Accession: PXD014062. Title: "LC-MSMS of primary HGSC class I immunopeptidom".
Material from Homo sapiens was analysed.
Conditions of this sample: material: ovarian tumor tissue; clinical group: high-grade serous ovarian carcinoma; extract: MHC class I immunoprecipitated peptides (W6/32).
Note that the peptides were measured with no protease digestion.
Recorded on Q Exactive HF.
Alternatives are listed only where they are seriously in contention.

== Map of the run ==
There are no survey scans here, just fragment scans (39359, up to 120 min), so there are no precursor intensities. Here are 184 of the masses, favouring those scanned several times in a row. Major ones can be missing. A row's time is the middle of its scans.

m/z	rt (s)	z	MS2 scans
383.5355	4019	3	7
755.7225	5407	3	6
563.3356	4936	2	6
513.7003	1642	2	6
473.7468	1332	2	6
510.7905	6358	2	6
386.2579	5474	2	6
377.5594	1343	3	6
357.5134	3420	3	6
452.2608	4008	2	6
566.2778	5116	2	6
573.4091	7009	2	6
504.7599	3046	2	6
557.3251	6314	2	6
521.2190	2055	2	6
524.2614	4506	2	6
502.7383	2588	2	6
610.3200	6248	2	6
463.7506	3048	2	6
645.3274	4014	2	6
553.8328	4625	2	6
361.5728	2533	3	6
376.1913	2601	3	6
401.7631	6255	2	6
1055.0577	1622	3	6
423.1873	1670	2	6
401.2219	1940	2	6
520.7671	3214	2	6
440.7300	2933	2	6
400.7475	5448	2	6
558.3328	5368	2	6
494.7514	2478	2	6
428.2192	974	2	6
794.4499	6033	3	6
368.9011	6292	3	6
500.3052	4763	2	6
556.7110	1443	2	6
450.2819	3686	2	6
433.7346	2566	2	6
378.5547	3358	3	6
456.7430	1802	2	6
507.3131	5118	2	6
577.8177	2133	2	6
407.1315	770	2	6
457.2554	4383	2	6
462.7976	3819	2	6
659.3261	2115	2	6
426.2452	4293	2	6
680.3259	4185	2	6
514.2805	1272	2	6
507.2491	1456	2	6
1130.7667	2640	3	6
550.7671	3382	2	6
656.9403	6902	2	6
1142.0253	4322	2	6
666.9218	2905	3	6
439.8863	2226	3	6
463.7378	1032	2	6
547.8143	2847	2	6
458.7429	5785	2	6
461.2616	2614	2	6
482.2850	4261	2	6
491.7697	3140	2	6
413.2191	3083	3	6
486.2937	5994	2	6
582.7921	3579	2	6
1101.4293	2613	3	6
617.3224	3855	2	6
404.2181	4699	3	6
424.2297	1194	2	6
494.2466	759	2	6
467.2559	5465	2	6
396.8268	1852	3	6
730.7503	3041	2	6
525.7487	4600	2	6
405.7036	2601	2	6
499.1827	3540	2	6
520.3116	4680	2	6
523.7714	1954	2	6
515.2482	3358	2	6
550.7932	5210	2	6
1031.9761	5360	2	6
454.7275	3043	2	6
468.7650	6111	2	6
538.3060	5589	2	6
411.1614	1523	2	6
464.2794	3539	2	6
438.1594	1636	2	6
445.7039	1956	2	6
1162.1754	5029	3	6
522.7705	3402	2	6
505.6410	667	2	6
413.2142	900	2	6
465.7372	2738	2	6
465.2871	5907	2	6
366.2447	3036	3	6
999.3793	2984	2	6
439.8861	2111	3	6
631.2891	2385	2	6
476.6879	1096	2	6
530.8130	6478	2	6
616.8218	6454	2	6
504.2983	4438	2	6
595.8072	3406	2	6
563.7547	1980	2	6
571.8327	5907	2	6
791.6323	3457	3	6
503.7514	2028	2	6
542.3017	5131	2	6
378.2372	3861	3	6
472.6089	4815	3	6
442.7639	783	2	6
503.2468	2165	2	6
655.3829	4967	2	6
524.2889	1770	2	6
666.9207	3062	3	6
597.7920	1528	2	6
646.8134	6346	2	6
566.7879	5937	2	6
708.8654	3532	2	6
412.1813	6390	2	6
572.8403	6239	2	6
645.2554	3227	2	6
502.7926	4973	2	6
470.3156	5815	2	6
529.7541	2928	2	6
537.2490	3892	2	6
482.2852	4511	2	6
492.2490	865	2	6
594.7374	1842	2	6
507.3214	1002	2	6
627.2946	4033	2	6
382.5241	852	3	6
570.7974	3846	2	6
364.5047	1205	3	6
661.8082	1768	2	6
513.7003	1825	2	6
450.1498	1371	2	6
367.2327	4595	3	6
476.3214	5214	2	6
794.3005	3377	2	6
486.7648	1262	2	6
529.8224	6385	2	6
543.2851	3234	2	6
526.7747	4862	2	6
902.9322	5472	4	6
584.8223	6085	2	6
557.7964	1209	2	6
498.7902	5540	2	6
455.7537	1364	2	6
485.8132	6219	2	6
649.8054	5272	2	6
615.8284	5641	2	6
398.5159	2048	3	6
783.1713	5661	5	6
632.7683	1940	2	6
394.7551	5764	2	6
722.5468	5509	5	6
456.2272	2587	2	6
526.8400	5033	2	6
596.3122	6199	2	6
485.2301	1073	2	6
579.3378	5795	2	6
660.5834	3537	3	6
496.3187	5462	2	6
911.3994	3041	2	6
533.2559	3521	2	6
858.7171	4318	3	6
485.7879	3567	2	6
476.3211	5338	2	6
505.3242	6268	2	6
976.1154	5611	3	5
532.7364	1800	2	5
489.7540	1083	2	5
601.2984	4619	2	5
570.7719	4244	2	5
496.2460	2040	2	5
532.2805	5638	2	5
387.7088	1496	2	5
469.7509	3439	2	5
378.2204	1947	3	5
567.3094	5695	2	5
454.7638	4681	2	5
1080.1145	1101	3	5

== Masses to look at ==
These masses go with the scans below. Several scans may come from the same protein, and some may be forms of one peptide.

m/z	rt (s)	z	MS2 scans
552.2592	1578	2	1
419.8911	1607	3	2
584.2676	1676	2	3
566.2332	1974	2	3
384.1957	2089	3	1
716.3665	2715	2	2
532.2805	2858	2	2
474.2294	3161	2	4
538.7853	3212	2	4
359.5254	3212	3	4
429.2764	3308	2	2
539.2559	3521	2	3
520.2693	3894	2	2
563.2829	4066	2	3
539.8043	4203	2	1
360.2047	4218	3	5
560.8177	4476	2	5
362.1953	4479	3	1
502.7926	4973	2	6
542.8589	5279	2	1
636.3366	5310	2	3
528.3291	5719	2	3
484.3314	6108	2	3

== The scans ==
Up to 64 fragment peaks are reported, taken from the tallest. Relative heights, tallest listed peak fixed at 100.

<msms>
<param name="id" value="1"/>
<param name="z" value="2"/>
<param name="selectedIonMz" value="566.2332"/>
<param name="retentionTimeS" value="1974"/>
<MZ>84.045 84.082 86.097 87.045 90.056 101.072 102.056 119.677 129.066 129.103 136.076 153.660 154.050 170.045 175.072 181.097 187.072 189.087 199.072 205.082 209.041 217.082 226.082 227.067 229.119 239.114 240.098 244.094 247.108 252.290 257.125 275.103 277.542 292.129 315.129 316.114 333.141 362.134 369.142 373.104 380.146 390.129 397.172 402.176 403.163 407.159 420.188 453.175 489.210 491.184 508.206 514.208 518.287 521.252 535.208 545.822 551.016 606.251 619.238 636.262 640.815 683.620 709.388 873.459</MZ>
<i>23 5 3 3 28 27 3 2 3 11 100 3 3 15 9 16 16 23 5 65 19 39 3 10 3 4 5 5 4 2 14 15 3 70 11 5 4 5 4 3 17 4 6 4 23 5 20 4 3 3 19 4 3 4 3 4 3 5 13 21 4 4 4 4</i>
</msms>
Fragment assignments: immonium E-H2O (84.045); y1 (90.056); immonium Q (101.072); immonium E (102.056); immonium Y (136.076); y2-H2O (187.072); a2 (189.087); b2-H2O (199.072); y2 (205.082); b2 (217.082); QD internal (244.094); QQ internal (257.125); YQ internal (292.129); y3-H2O (315.129); y3-NH3 (316.114); y3 (333.141); b3-H2O (362.134); b3 (380.146); YQD internal (407.159); YQQ internal (420.188); b4 (508.206); y5-H2O (606.251); b5-NH3 (619.238); b5 (636.262)
Candidate: SEYQQYQDA
Certainty: 0.99
Source protein: Tubulin beta-4B chain (TUBB4B, P68371) (or a close relative)

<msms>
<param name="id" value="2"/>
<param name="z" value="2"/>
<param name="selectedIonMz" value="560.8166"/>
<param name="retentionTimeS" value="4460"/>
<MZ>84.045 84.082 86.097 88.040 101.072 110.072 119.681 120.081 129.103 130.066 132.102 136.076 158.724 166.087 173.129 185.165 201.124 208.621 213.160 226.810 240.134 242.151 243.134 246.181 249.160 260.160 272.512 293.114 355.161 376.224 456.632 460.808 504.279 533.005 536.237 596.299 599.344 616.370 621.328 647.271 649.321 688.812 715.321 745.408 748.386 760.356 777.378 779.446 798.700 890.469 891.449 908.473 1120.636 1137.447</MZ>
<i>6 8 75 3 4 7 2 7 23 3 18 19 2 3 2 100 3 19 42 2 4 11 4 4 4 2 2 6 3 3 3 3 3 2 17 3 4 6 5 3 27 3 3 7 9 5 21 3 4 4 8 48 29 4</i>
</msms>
Fragment assignments: immonium E-H2O (84.045); immonium K-NH3 (84.082); immonium L/I (86.097); immonium D (88.040); immonium Q (101.072); y1 (132.102); immonium Y (136.076); a2 (185.165); b2 (213.160); y2-H2O (242.151); y2-NH3 (243.134); y2 (260.160); YE internal (293.114); b3 (376.224); YEKD internal (536.237); y5-NH3 (599.344); y5 (616.370); y6 (745.408); b6 (748.386); y7-H2O (890.469); y7-NH3 (891.449); y7 (908.473)
Candidate: VLYEKDIQL
Certainty: 0.99
Source protein: AKT-interacting protein (AKTIP, Q9H8T0)

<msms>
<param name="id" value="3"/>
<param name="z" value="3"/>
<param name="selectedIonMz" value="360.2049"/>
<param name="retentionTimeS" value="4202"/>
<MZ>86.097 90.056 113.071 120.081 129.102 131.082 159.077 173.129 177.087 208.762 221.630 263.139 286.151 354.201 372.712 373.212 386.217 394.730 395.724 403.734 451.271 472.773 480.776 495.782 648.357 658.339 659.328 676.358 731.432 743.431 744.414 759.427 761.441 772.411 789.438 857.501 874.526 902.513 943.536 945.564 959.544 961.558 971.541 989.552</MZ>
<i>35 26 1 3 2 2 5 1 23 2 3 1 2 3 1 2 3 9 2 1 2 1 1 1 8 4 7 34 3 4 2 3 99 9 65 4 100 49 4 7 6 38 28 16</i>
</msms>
Fragment assignments: immonium L/I (86.097); y1 (90.056); immonium F (120.081); y2-H2O (159.077); y2 (177.087); b3²⁺ (221.630); b2 (286.151); prec-H2O³⁺ (354.201); b6-H2O²⁺ (386.217); a5 (648.357); b5-H2O (658.339); b5-NH3 (659.328); b5 (676.358); a6 (761.441); b6-NH3 (772.411); b6 (789.438); a7 (874.526); b7 (902.513); a8 (961.558); b8-H2O (971.541); b8 (989.552)
Candidate: RERFSLLSA
Certainty: 0.99
Source protein: Scavenger receptor class A member 3 (SCARA3, Q6AZY7)

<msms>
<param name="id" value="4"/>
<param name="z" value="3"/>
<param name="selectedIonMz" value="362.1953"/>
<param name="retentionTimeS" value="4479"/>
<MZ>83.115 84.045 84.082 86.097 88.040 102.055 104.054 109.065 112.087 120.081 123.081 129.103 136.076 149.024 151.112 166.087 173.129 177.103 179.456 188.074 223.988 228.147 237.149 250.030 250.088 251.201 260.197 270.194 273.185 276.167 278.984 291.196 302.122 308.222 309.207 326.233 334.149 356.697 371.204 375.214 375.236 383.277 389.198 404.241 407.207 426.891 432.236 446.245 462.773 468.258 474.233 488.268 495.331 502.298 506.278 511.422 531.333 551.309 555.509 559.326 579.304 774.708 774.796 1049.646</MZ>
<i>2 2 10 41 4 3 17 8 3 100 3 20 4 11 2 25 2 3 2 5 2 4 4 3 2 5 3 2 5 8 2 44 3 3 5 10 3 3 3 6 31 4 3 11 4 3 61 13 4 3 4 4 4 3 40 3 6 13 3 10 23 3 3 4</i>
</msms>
Fragment assignments: immonium M (104.054); immonium R-NH3 (112.087); immonium F (120.081); b2 (228.147); b3 (375.214); y3 (375.236); MTR internal (389.198); a4 (404.241); b4 (432.236); y4-H2O (488.268); y4 (506.278); a5 (551.309); b5 (579.304)
Candidate: RAFGFMTRV
Certainty: 0.98
Source protein: Pterin-4-alpha-carbinolamine dehydratase (PCBD1, P61457)

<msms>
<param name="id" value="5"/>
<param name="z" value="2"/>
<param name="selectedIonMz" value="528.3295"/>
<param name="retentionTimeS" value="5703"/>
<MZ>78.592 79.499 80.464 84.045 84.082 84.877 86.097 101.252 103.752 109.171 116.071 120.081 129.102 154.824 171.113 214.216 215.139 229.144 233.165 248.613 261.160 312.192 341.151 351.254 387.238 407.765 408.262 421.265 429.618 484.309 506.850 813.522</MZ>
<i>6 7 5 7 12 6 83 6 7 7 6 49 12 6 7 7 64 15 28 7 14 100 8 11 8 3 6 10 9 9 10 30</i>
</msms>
Fragment assignments: none
Candidate: unassigned

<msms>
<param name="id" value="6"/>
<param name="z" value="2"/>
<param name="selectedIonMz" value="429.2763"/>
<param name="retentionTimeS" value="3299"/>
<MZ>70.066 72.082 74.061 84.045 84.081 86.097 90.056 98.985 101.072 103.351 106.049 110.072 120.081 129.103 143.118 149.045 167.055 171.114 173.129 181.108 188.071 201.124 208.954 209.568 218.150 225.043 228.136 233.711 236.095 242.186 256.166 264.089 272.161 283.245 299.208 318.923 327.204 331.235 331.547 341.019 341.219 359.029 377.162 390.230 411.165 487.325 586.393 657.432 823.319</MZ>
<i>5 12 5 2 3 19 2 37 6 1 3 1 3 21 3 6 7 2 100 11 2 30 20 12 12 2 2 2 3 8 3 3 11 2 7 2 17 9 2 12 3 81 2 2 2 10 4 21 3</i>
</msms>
Fragment assignments: immonium V (72.082); a1 (74.061); immonium K-NH3 (84.081); immonium L/I (86.097); y1 (90.056); VA-CO internal (143.118); VA internal (171.114); a2 (173.129); b2 (201.124); y2 (218.150); AVG internal (228.136); IK internal (242.186); VGV internal (256.166); b3 (272.161); VAVG internal (327.204); y3 (331.235); y5 (487.325); y6 (586.393); y7 (657.432)
Candidate: TVAVGVIKA
Certainty: 0.99
Source protein: Elongation factor 1-alpha 1 (EEF1A1, P68104) (or a close relative)

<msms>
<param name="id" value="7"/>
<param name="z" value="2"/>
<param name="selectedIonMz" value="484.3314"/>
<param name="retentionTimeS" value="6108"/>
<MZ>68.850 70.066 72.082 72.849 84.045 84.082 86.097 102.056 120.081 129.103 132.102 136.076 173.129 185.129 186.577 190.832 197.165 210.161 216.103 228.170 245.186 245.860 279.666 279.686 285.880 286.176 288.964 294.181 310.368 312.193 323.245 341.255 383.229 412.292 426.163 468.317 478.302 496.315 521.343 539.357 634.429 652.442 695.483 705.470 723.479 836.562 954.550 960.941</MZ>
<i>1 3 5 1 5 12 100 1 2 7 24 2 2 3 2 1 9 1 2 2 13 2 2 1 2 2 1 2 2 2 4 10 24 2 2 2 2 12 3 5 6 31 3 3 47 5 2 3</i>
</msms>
Fragment assignments: immonium P (70.066); immonium V (72.082); immonium K-NH3 (84.082); immonium L/I (86.097); y1 (132.102); LA internal (185.129); b2-H2O (210.161); b2 (228.170); y2 (245.186); TLA internal (286.176); IPT-H2O internal (294.181); IPT internal (312.193); b3-H2O (323.245); b3 (341.255); PTLA internal (383.229); PTLAL internal (496.315); b5-H2O (521.343); b5 (539.357); b6-H2O (634.429); b6 (652.442); a7 (695.483); b7-H2O (705.470); b7 (723.479); b8 (836.562)
Candidate: KVIPTLALL
Certainty: 0.99
Source protein: Thioredoxin domain-containing protein 9 (TXNDC9, O14530)

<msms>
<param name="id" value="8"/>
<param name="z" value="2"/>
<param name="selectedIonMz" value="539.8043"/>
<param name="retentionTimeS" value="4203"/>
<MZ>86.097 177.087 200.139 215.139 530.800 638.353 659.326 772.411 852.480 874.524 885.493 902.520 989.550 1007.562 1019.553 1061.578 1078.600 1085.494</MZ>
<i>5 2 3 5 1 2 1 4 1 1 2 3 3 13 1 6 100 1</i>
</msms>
Same neutral mass as scan 3, in a different charge state and at about the same time. Recurring here: scan 3's b7, b8 and y2.
Fragment assignments: immonium L/I (86.097); y2 (177.087); prec-H2O²⁺ (530.800); b5-NH3 (659.326); b6-NH3 (772.411); a7 (874.524); b7-NH3 (885.493); b7 (902.520); b8 (989.550); prec (1078.600)
Candidate: RERFSLLSA
Certainty: 0.90
Source protein: Scavenger receptor class A member 3 (SCARA3, Q6AZY7)

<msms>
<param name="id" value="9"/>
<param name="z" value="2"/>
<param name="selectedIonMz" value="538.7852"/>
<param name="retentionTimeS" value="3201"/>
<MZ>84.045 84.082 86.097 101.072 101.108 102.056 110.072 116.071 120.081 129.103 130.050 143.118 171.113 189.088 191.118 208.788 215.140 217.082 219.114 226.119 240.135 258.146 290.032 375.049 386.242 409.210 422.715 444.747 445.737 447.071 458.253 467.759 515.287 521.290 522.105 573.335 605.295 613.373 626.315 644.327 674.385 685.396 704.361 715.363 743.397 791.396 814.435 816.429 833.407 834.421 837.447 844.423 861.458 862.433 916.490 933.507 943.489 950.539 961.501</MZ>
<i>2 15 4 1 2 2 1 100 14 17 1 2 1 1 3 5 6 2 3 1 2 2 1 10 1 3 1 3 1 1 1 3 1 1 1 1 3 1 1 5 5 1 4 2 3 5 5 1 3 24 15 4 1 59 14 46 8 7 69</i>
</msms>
Fragment assignments: immonium E-H2O (84.045); immonium K-NH3 (84.082); a1 (101.108); immonium E (102.056); y1 (116.071); immonium F (120.081); AV-CO internal (143.118); AV internal (171.113); FA-CO internal (191.118); y2 (215.140); FA internal (219.114); b2-H2O (240.135); b2 (258.146); b3 (386.242); b7-H2O²⁺ (422.715); b4 (515.287); b5-H2O (626.315); b5 (644.327); b6 (791.396); b7-H2O (844.423); b7 (862.433); a8 (933.507); b8-H2O (943.489); b8 (961.501)
Candidate: KEKEEFAVP
Certainty: 0.99
Source protein: Ubiquilin-1 (UBQLN1, Q9UMX0) (or a close relative)

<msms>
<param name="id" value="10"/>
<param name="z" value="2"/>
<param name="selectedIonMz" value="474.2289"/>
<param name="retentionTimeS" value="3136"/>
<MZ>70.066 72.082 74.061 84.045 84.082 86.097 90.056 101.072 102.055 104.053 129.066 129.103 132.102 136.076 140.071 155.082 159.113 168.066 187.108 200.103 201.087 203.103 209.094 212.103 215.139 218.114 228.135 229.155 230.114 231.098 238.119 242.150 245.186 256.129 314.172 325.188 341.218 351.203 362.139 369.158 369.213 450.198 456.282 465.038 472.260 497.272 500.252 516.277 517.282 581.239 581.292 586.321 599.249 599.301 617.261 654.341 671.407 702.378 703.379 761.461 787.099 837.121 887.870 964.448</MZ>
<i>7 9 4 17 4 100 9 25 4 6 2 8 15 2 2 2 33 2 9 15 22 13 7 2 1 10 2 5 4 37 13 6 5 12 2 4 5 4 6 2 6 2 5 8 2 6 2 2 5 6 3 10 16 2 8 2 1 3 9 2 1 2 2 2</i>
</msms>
Fragment assignments: immonium P (70.066); a1 (74.061); immonium E-H2O (84.045); immonium L/I (86.097); y1 (90.056); immonium Q (101.072); immonium E (102.055); immonium M (104.053); PG internal (155.082); y2-H2O (200.103); y2-NH3 (201.087); a2 (203.103); TL internal (215.139); y2 (218.114); b2 (231.098); PGT-H2O internal (238.119); LQ internal (242.150); PGT internal (256.129); y3-NH3 (314.172); b3 (362.139); PGTL internal (369.213); PGTLQ internal (497.272); y6 (586.321); b6-H2O (599.249); b6 (617.261)
Candidate: TEMPGTLQA
Certainty: 0.99
Source protein: Spectrin beta chain, non-erythrocytic 2 (SPTBN2, O15020)

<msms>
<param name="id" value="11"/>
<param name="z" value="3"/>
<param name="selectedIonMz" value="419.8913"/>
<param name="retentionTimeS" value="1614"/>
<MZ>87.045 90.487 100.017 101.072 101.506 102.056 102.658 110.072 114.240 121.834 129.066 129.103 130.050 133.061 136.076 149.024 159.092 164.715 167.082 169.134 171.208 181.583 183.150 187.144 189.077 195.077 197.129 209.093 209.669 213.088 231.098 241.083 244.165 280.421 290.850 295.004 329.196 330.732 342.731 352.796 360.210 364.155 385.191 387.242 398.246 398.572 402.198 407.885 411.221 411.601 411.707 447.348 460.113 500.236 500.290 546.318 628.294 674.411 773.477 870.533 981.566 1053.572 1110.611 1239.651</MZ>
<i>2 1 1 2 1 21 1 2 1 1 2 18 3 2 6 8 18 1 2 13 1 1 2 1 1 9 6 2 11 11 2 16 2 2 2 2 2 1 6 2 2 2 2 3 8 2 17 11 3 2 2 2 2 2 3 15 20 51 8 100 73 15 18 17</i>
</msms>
Fragment assignments: a1 (102.056); immonium W (159.092); PV-CO internal (169.134); PV internal (197.129); a2 (231.098); b2-H2O (241.083); y7³⁺ (290.850); y5-NH3²⁺ (329.196); y6²⁺ (387.242); y8²⁺ (500.290); y4 (546.318); y5 (674.411); y6 (773.477); y7 (870.533); y8-H2O (981.566); b9 (1053.572); y9-H2O (1110.611)
Candidate: EEEPVKKRGW
Certainty: 0.99
Source protein: SWI/SNF-related matrix-associated actin-dependent regulator of chromatin subfamily E member 1-related (HMG20B, Q9P0W2)

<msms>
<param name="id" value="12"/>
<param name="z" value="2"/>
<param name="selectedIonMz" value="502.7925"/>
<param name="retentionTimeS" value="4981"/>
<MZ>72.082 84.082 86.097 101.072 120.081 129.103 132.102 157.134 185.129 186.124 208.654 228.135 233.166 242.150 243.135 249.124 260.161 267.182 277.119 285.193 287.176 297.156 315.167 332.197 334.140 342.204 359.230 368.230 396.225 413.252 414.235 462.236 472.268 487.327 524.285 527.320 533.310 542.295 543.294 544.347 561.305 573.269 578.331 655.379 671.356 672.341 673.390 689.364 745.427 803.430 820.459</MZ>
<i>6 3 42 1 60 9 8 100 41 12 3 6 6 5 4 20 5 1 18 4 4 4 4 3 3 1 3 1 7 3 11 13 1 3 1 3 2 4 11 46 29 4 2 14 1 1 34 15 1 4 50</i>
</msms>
Fragment assignments: immonium V (72.082); immonium K-NH3 (84.082); immonium L/I (86.097); immonium Q (101.072); immonium F (120.081); y1 (132.102); a2 (157.134); b2 (185.129); GK internal (186.124); VQ internal (228.135); y2-H2O (242.150); y2-NH3 (243.135); FE-CO internal (249.124); y2 (260.161); FE internal (277.119); GKV internal (285.193); b6-NH3²⁺ (315.167); b3 (332.197); FEG internal (334.140); y3-NH3 (342.204); y3 (359.230); GKVQ internal (413.252); EGKV internal (414.235); FEGK internal (462.236); y4 (487.327); y5-NH3 (527.320); y5 (544.347); y6-H2O (655.379); y6 (673.390); b7 (745.427); y7-NH3 (803.430); y7 (820.459)
Candidate: ALFEGKVQL
Certainty: 0.99
Source protein: WD repeat-containing protein 19 (WDR19, Q8NEZ3)

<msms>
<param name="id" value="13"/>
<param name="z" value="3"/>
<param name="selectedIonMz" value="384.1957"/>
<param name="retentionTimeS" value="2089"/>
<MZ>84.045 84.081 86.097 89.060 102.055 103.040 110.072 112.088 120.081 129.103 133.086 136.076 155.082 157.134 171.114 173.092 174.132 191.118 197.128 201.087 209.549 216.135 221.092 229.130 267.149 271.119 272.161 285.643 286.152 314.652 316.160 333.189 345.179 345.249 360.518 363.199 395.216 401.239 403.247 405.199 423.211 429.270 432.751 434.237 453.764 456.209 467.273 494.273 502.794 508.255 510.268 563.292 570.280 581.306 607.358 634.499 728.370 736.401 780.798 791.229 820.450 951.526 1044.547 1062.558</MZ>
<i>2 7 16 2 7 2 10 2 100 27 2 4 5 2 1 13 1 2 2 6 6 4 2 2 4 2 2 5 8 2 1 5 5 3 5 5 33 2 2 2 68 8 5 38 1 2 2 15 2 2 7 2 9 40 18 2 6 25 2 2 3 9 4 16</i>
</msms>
Fragment assignments: immonium E-H2O (84.045); immonium E (102.055); immonium H (110.072); immonium R-NH3 (112.088); immonium F (120.081); y2-NH3 (229.130); b4²⁺ (285.643); b2 (286.152); y3-NH3 (316.160); y3 (333.189); a3 (395.216); b3-H2O (405.199); b3 (423.211); y4 (434.237); y5-H2O (563.292); b4 (570.280); y5 (581.306); y6 (728.370)
Candidate: REHFFTSRA
Certainty: 0.99
Source protein: Signal-induced proliferation-associated 1-like protein 1 (SIPA1L1, O43166)
Likely interfering peptide: AESKEIVRGY (3+, m/z 384.54): b2 (201.087); y4 (494.273); y5 (607.358); y6 (736.401); y8 (951.526)

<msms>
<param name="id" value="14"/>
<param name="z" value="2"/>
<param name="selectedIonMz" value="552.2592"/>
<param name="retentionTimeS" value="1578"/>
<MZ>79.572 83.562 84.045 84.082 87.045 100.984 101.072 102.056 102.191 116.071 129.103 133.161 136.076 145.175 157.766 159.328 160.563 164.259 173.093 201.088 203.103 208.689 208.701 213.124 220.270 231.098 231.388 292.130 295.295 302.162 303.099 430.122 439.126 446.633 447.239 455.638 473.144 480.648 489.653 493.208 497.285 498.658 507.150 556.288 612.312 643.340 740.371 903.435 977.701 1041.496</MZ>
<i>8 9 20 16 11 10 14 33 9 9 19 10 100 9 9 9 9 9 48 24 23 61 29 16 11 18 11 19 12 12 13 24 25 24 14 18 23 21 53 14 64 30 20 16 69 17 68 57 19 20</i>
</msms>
Fragment assignments: immonium E-H2O (84.045); immonium Q (101.072); immonium E (102.056); y1 (116.071); immonium Y (136.076); a2 (173.093); b2 (201.088); y2 (213.124); y4 (497.285); y5 (612.312); y6 (740.371); y7 (903.435)
Candidate: AEYQDQRPP
Certainty: 0.99
Source protein: Uncharacterized protein C2orf42 (C2orf42, Q9NWW7)

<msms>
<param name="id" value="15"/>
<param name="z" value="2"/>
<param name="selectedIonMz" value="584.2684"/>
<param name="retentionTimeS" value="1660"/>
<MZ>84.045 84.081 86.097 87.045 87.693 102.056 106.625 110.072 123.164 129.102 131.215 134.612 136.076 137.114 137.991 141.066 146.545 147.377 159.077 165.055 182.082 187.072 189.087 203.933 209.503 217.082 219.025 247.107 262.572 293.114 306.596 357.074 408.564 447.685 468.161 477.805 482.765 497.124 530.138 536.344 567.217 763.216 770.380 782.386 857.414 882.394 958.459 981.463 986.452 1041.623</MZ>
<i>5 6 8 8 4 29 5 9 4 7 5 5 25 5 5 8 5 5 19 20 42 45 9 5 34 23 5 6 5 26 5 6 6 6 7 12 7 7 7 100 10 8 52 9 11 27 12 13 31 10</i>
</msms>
Fragment assignments: immonium E-H2O (84.045); immonium E (102.056); immonium Y (136.076); a2 (159.077); y1 (182.082); b2 (187.072); y2-H2O (293.114); b7 (770.380); b8 (857.414); y7 (882.394); a9 (958.459); y8 (981.463); b9 (986.452)
Candidate: GEVERAQSEY
Certainty: 0.99
Source protein: Spectrin beta chain, non-erythrocytic 2 (SPTBN2, O15020)

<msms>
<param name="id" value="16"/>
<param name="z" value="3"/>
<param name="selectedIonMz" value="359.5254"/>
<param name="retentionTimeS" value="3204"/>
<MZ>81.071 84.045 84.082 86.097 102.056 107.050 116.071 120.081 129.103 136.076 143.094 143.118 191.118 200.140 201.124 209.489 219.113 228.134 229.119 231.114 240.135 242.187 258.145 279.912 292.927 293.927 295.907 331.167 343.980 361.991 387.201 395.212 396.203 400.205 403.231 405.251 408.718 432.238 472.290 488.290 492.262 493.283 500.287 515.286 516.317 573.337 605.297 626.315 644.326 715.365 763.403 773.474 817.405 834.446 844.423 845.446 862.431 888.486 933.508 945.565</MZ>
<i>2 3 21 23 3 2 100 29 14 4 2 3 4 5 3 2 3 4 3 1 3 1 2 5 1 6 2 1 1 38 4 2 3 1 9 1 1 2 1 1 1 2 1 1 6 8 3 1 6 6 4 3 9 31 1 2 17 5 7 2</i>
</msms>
The same neutral mass as scan 9, in a different charge state and at about the same time. The peaks in common include scan 9's b2, b4, b5, b7 and y1.
Fragment assignments: immonium E-H2O (84.045); immonium K-NH3 (84.082); immonium E (102.056); y1 (116.071); immonium F (120.081); y6³⁺ (231.114); b2-H2O (240.135); b2 (258.145); b6-H2O²⁺ (387.201); b6²⁺ (396.203); b4 (515.286); b5-H2O (626.315); b5 (644.326); b7-H2O (844.423); b7 (862.431)
Candidate: KEKEEFAVP
Certainty: 0.99
Source protein: Ubiquilin-1 (UBQLN1, Q9UMX0) (or a close relative)

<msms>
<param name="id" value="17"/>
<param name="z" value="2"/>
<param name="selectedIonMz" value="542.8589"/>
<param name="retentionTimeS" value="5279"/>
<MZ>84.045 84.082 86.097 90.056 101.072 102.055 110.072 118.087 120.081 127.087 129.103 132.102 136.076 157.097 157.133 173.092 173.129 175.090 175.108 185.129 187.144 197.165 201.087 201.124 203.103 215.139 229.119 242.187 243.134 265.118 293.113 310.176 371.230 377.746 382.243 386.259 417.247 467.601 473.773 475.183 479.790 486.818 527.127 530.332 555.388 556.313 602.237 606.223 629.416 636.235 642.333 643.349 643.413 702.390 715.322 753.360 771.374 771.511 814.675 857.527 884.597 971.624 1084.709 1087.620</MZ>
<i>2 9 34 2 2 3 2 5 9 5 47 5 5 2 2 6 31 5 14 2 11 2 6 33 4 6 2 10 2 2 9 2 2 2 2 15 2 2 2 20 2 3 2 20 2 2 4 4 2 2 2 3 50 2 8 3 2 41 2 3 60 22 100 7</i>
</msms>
Fragment assignments: immonium E-H2O (84.045); immonium K-NH3 (84.082); immonium L/I (86.097); immonium E (102.055); y1 (132.102); a2 (173.129); b2 (201.124); IE-CO internal (215.139); IK internal (242.187); IE internal (243.134); y6-NH3²⁺ (377.746); y6²⁺ (386.259); y3 (417.247); y4 (530.332); b5 (555.388); y5 (643.413); y6 (771.511); y7 (884.597); prec (1084.709)
Candidate: TVIKLIERL
Certainty: 0.99
Source protein: Son of sevenless homolog 1 (SOS1, Q07889)

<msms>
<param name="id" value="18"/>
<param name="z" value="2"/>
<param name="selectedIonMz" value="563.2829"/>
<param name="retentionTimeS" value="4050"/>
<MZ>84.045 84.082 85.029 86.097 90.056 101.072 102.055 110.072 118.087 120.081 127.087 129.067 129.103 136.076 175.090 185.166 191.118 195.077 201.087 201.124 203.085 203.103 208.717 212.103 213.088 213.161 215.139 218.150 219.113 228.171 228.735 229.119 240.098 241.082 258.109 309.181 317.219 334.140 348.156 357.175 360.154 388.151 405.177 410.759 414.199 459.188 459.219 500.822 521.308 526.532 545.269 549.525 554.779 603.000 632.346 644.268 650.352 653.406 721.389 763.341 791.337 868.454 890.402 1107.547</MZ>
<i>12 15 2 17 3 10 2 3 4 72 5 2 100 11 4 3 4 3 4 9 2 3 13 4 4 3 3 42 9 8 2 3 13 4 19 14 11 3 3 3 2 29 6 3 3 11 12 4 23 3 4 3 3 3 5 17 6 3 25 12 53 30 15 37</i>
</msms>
Fragment assignments: immonium E-H2O (84.045); immonium K-NH3 (84.082); y1 (90.056); a1 (101.072); immonium E (102.055); immonium F (120.081); FA-CO internal (191.118); AE internal (201.087); y2-NH3 (201.124); y2 (218.150); FA internal (219.113); VK internal (228.171); b2-H2O (240.098); b2-NH3 (241.082); b2 (258.109); y3 (317.219); EGF internal (334.140); EFA internal (348.156); b3-NH3 (388.151); b3 (405.177); b4-NH3 (459.188); y5 (521.308); y6-H2O (632.346); b6-H2O (644.268); y6 (650.352); y7 (721.389); b7-H2O (791.337); y8 (868.454); b8-H2O (890.402)
Candidate: QEFAEGFVKA
Certainty: 0.99
Source protein: Transcription factor JunD (JUND, P17535)

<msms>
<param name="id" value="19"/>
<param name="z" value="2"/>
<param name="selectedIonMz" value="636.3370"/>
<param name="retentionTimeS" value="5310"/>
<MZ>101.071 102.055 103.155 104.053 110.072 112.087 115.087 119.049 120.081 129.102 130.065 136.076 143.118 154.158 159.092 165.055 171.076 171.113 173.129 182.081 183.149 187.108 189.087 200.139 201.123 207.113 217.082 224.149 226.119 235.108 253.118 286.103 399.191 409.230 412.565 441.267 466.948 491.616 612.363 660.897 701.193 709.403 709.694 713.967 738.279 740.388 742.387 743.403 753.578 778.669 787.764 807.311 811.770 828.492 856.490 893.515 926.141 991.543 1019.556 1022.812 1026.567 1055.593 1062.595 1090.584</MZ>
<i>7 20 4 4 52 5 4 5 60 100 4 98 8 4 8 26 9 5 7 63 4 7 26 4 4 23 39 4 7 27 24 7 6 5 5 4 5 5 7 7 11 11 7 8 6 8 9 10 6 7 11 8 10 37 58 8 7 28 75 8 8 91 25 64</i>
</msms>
Fragment assignments: immonium E (102.055); immonium R-NH3 (112.087); immonium Y (136.076); GI-CO internal (143.118); GI internal (171.113); SL-CO internal (173.129); y1 (182.081); a2 (189.087); SL internal (201.123); b2 (217.082); y2-H2O (235.108); y2 (253.118); b3-H2O (286.103); b4-H2O (399.191); y6 (742.387); b7 (743.403); a8 (828.492); b8 (856.490); b9 (1019.556); y9 (1055.593); a10 (1062.595); b10 (1090.584)
Candidate: SESLLRGIYAY
Certainty: 0.99
Source protein: Eukaryotic initiation factor 4A-I (EIF4A1, P60842)

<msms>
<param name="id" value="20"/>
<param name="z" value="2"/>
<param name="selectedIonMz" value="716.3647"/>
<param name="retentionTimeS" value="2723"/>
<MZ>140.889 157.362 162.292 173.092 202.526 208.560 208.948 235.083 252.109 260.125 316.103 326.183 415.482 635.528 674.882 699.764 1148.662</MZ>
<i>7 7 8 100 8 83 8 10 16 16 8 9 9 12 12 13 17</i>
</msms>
Fragment assignments: none
Candidate: unknown

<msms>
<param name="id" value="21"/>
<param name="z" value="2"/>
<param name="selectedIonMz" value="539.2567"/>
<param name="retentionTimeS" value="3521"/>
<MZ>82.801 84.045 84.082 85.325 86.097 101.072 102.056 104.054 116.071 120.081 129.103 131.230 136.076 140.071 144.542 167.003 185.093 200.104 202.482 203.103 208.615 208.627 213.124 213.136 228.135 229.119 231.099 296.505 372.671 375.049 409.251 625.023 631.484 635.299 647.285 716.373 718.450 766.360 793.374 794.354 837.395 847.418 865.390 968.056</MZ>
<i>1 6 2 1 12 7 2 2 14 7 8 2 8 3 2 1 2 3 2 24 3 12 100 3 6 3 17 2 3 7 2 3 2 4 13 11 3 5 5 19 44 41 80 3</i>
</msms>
Fragment assignments: immonium E-H2O (84.045); immonium E (102.056); immonium M (104.054); y1 (116.071); immonium F (120.081); a2 (203.103); y2 (213.124); b2 (231.099); b5 (647.285); y6 (716.373); a6 (766.360); b6 (794.354); a7 (837.395); y7 (847.418); b7 (865.390)
Candidate: TEMERFAPP
Certainty: 0.99
Source protein: NBAS subunit of NRZ tethering complex (NBAS, A2RRP1)

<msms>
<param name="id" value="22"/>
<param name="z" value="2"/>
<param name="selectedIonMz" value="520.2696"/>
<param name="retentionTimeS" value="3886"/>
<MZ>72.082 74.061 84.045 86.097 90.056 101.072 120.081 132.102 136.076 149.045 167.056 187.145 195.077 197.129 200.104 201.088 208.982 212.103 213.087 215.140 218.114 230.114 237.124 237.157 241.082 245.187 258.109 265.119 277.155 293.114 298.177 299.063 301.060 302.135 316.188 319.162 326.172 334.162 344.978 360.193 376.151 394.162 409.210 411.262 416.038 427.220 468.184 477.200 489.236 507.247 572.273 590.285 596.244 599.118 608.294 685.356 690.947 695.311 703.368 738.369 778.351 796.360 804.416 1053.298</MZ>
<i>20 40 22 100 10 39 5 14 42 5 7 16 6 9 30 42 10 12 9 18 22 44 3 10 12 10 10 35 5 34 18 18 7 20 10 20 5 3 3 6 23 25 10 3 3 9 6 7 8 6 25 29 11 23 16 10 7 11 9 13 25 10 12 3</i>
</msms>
Fragment assignments: immonium T (74.061); immonium E-H2O (84.045); immonium L/I (86.097); y1 (90.056); immonium Q (101.072); immonium Y (136.076); TL-CO internal (187.145); TL-H2O internal (197.129); y2-H2O (200.104); y2-NH3 (201.088); TQ-H2O internal (212.103); TL internal (215.140); y2 (218.114); TQ internal (230.114); a2 (265.119); b2 (293.114); TLT-H2O internal (298.177); y3-NH3 (302.135); TLT internal (316.188); y3 (319.162); b3-H2O (376.151); b3 (394.162); b4-H2O (489.236); b4 (507.247); b5-H2O (590.285); b5 (608.294); b6-H2O (703.368); b7-H2O (804.416)
Candidate: YETLTITQA
Certainty: 0.99
Source protein: Eukaryotic initiation factor 4A-I (EIF4A1, P60842) (or a close relative)

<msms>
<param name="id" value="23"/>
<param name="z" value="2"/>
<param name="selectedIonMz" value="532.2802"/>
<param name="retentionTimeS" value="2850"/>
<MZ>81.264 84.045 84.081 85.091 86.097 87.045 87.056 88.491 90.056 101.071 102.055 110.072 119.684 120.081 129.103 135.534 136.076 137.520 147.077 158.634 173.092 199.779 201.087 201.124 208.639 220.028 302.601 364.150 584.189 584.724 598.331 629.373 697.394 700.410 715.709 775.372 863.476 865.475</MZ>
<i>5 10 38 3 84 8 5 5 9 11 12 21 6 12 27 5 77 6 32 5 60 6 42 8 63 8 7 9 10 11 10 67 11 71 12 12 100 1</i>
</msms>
Fragment assignments: immonium E-H2O (84.045); immonium L/I (86.097); y1 (90.056); immonium E (102.055); immonium Y (136.076); y2 (147.077); a2 (173.092); b2 (201.087); b3 (364.150); y7 (629.373); y8 (700.410); y9 (863.476)
Candidate: AEYAGRLGVGA
Certainty: 0.99
Source protein: 3-mercaptopyruvate sulfurtransferase (MPST, P25325)

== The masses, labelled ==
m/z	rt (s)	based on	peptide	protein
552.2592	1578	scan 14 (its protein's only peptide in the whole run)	AEYQDQRPP	C2orf42 (rests on one peptide)
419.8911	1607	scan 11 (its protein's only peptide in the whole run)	EEEPVKKRGW	HMG20B (rests on one peptide)
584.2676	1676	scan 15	GEVERAQSEY	SPTBN2
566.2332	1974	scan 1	SEYQQYQDA	TUBB4B (or a close relative)
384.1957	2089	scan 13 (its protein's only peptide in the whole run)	REHFFTSRA	SIPA1L1 (rests on one peptide)
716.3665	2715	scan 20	not assigned	-
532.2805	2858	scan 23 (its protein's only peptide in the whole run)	AEYAGRLGVGA	MPST (rests on one peptide)
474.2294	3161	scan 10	TEMPGTLQA	SPTBN2
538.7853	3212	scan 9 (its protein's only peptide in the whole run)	KEKEEFAVP	UBQLN1 (or a close relative) (rests on one peptide)
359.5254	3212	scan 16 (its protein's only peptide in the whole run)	KEKEEFAVP	UBQLN1 (or a close relative) (rests on one peptide)
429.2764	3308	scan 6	TVAVGVIKA	EEF1A1 (or a close relative)
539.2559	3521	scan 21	TEMERFAPP	NBAS
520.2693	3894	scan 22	YETLTITQA	EIF4A1 (or a close relative)
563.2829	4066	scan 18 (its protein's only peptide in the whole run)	QEFAEGFVKA	JUND (rests on one peptide)
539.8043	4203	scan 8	RERFSLLSA	SCARA3
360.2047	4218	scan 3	RERFSLLSA	SCARA3
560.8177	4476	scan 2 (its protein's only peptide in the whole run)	VLYEKDIQL	AKTIP (rests on one peptide)
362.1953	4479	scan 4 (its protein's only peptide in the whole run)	RAFGFMTRV	PCBD1 (rests on one peptide)
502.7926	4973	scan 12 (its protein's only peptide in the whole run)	ALFEGKVQL	WDR19 (rests on one peptide)
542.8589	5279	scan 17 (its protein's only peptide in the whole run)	TVIKLIERL	SOS1 (rests on one peptide)
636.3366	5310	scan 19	SESLLRGIYAY	EIF4A1
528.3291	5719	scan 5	not assigned	-
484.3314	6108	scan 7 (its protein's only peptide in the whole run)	KVIPTLALL	TXNDC9 (rests on one peptide)

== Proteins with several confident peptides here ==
- Scans 10 and 15: 2 peptides of Spectrin beta chain, non-erythrocytic 2 (SPTBN2, O15020). These scans cover residues 1112-1121 and 1198-1206 of its 2390 residues.
- Scans 19 and 22: 2 peptides of Eukaryotic initiation factor 4A-I (EIF4A1, P60842). These scans cover residues 40-50 and 267-275 of its 406 residues. 1 of the peptides could also come from a close relative.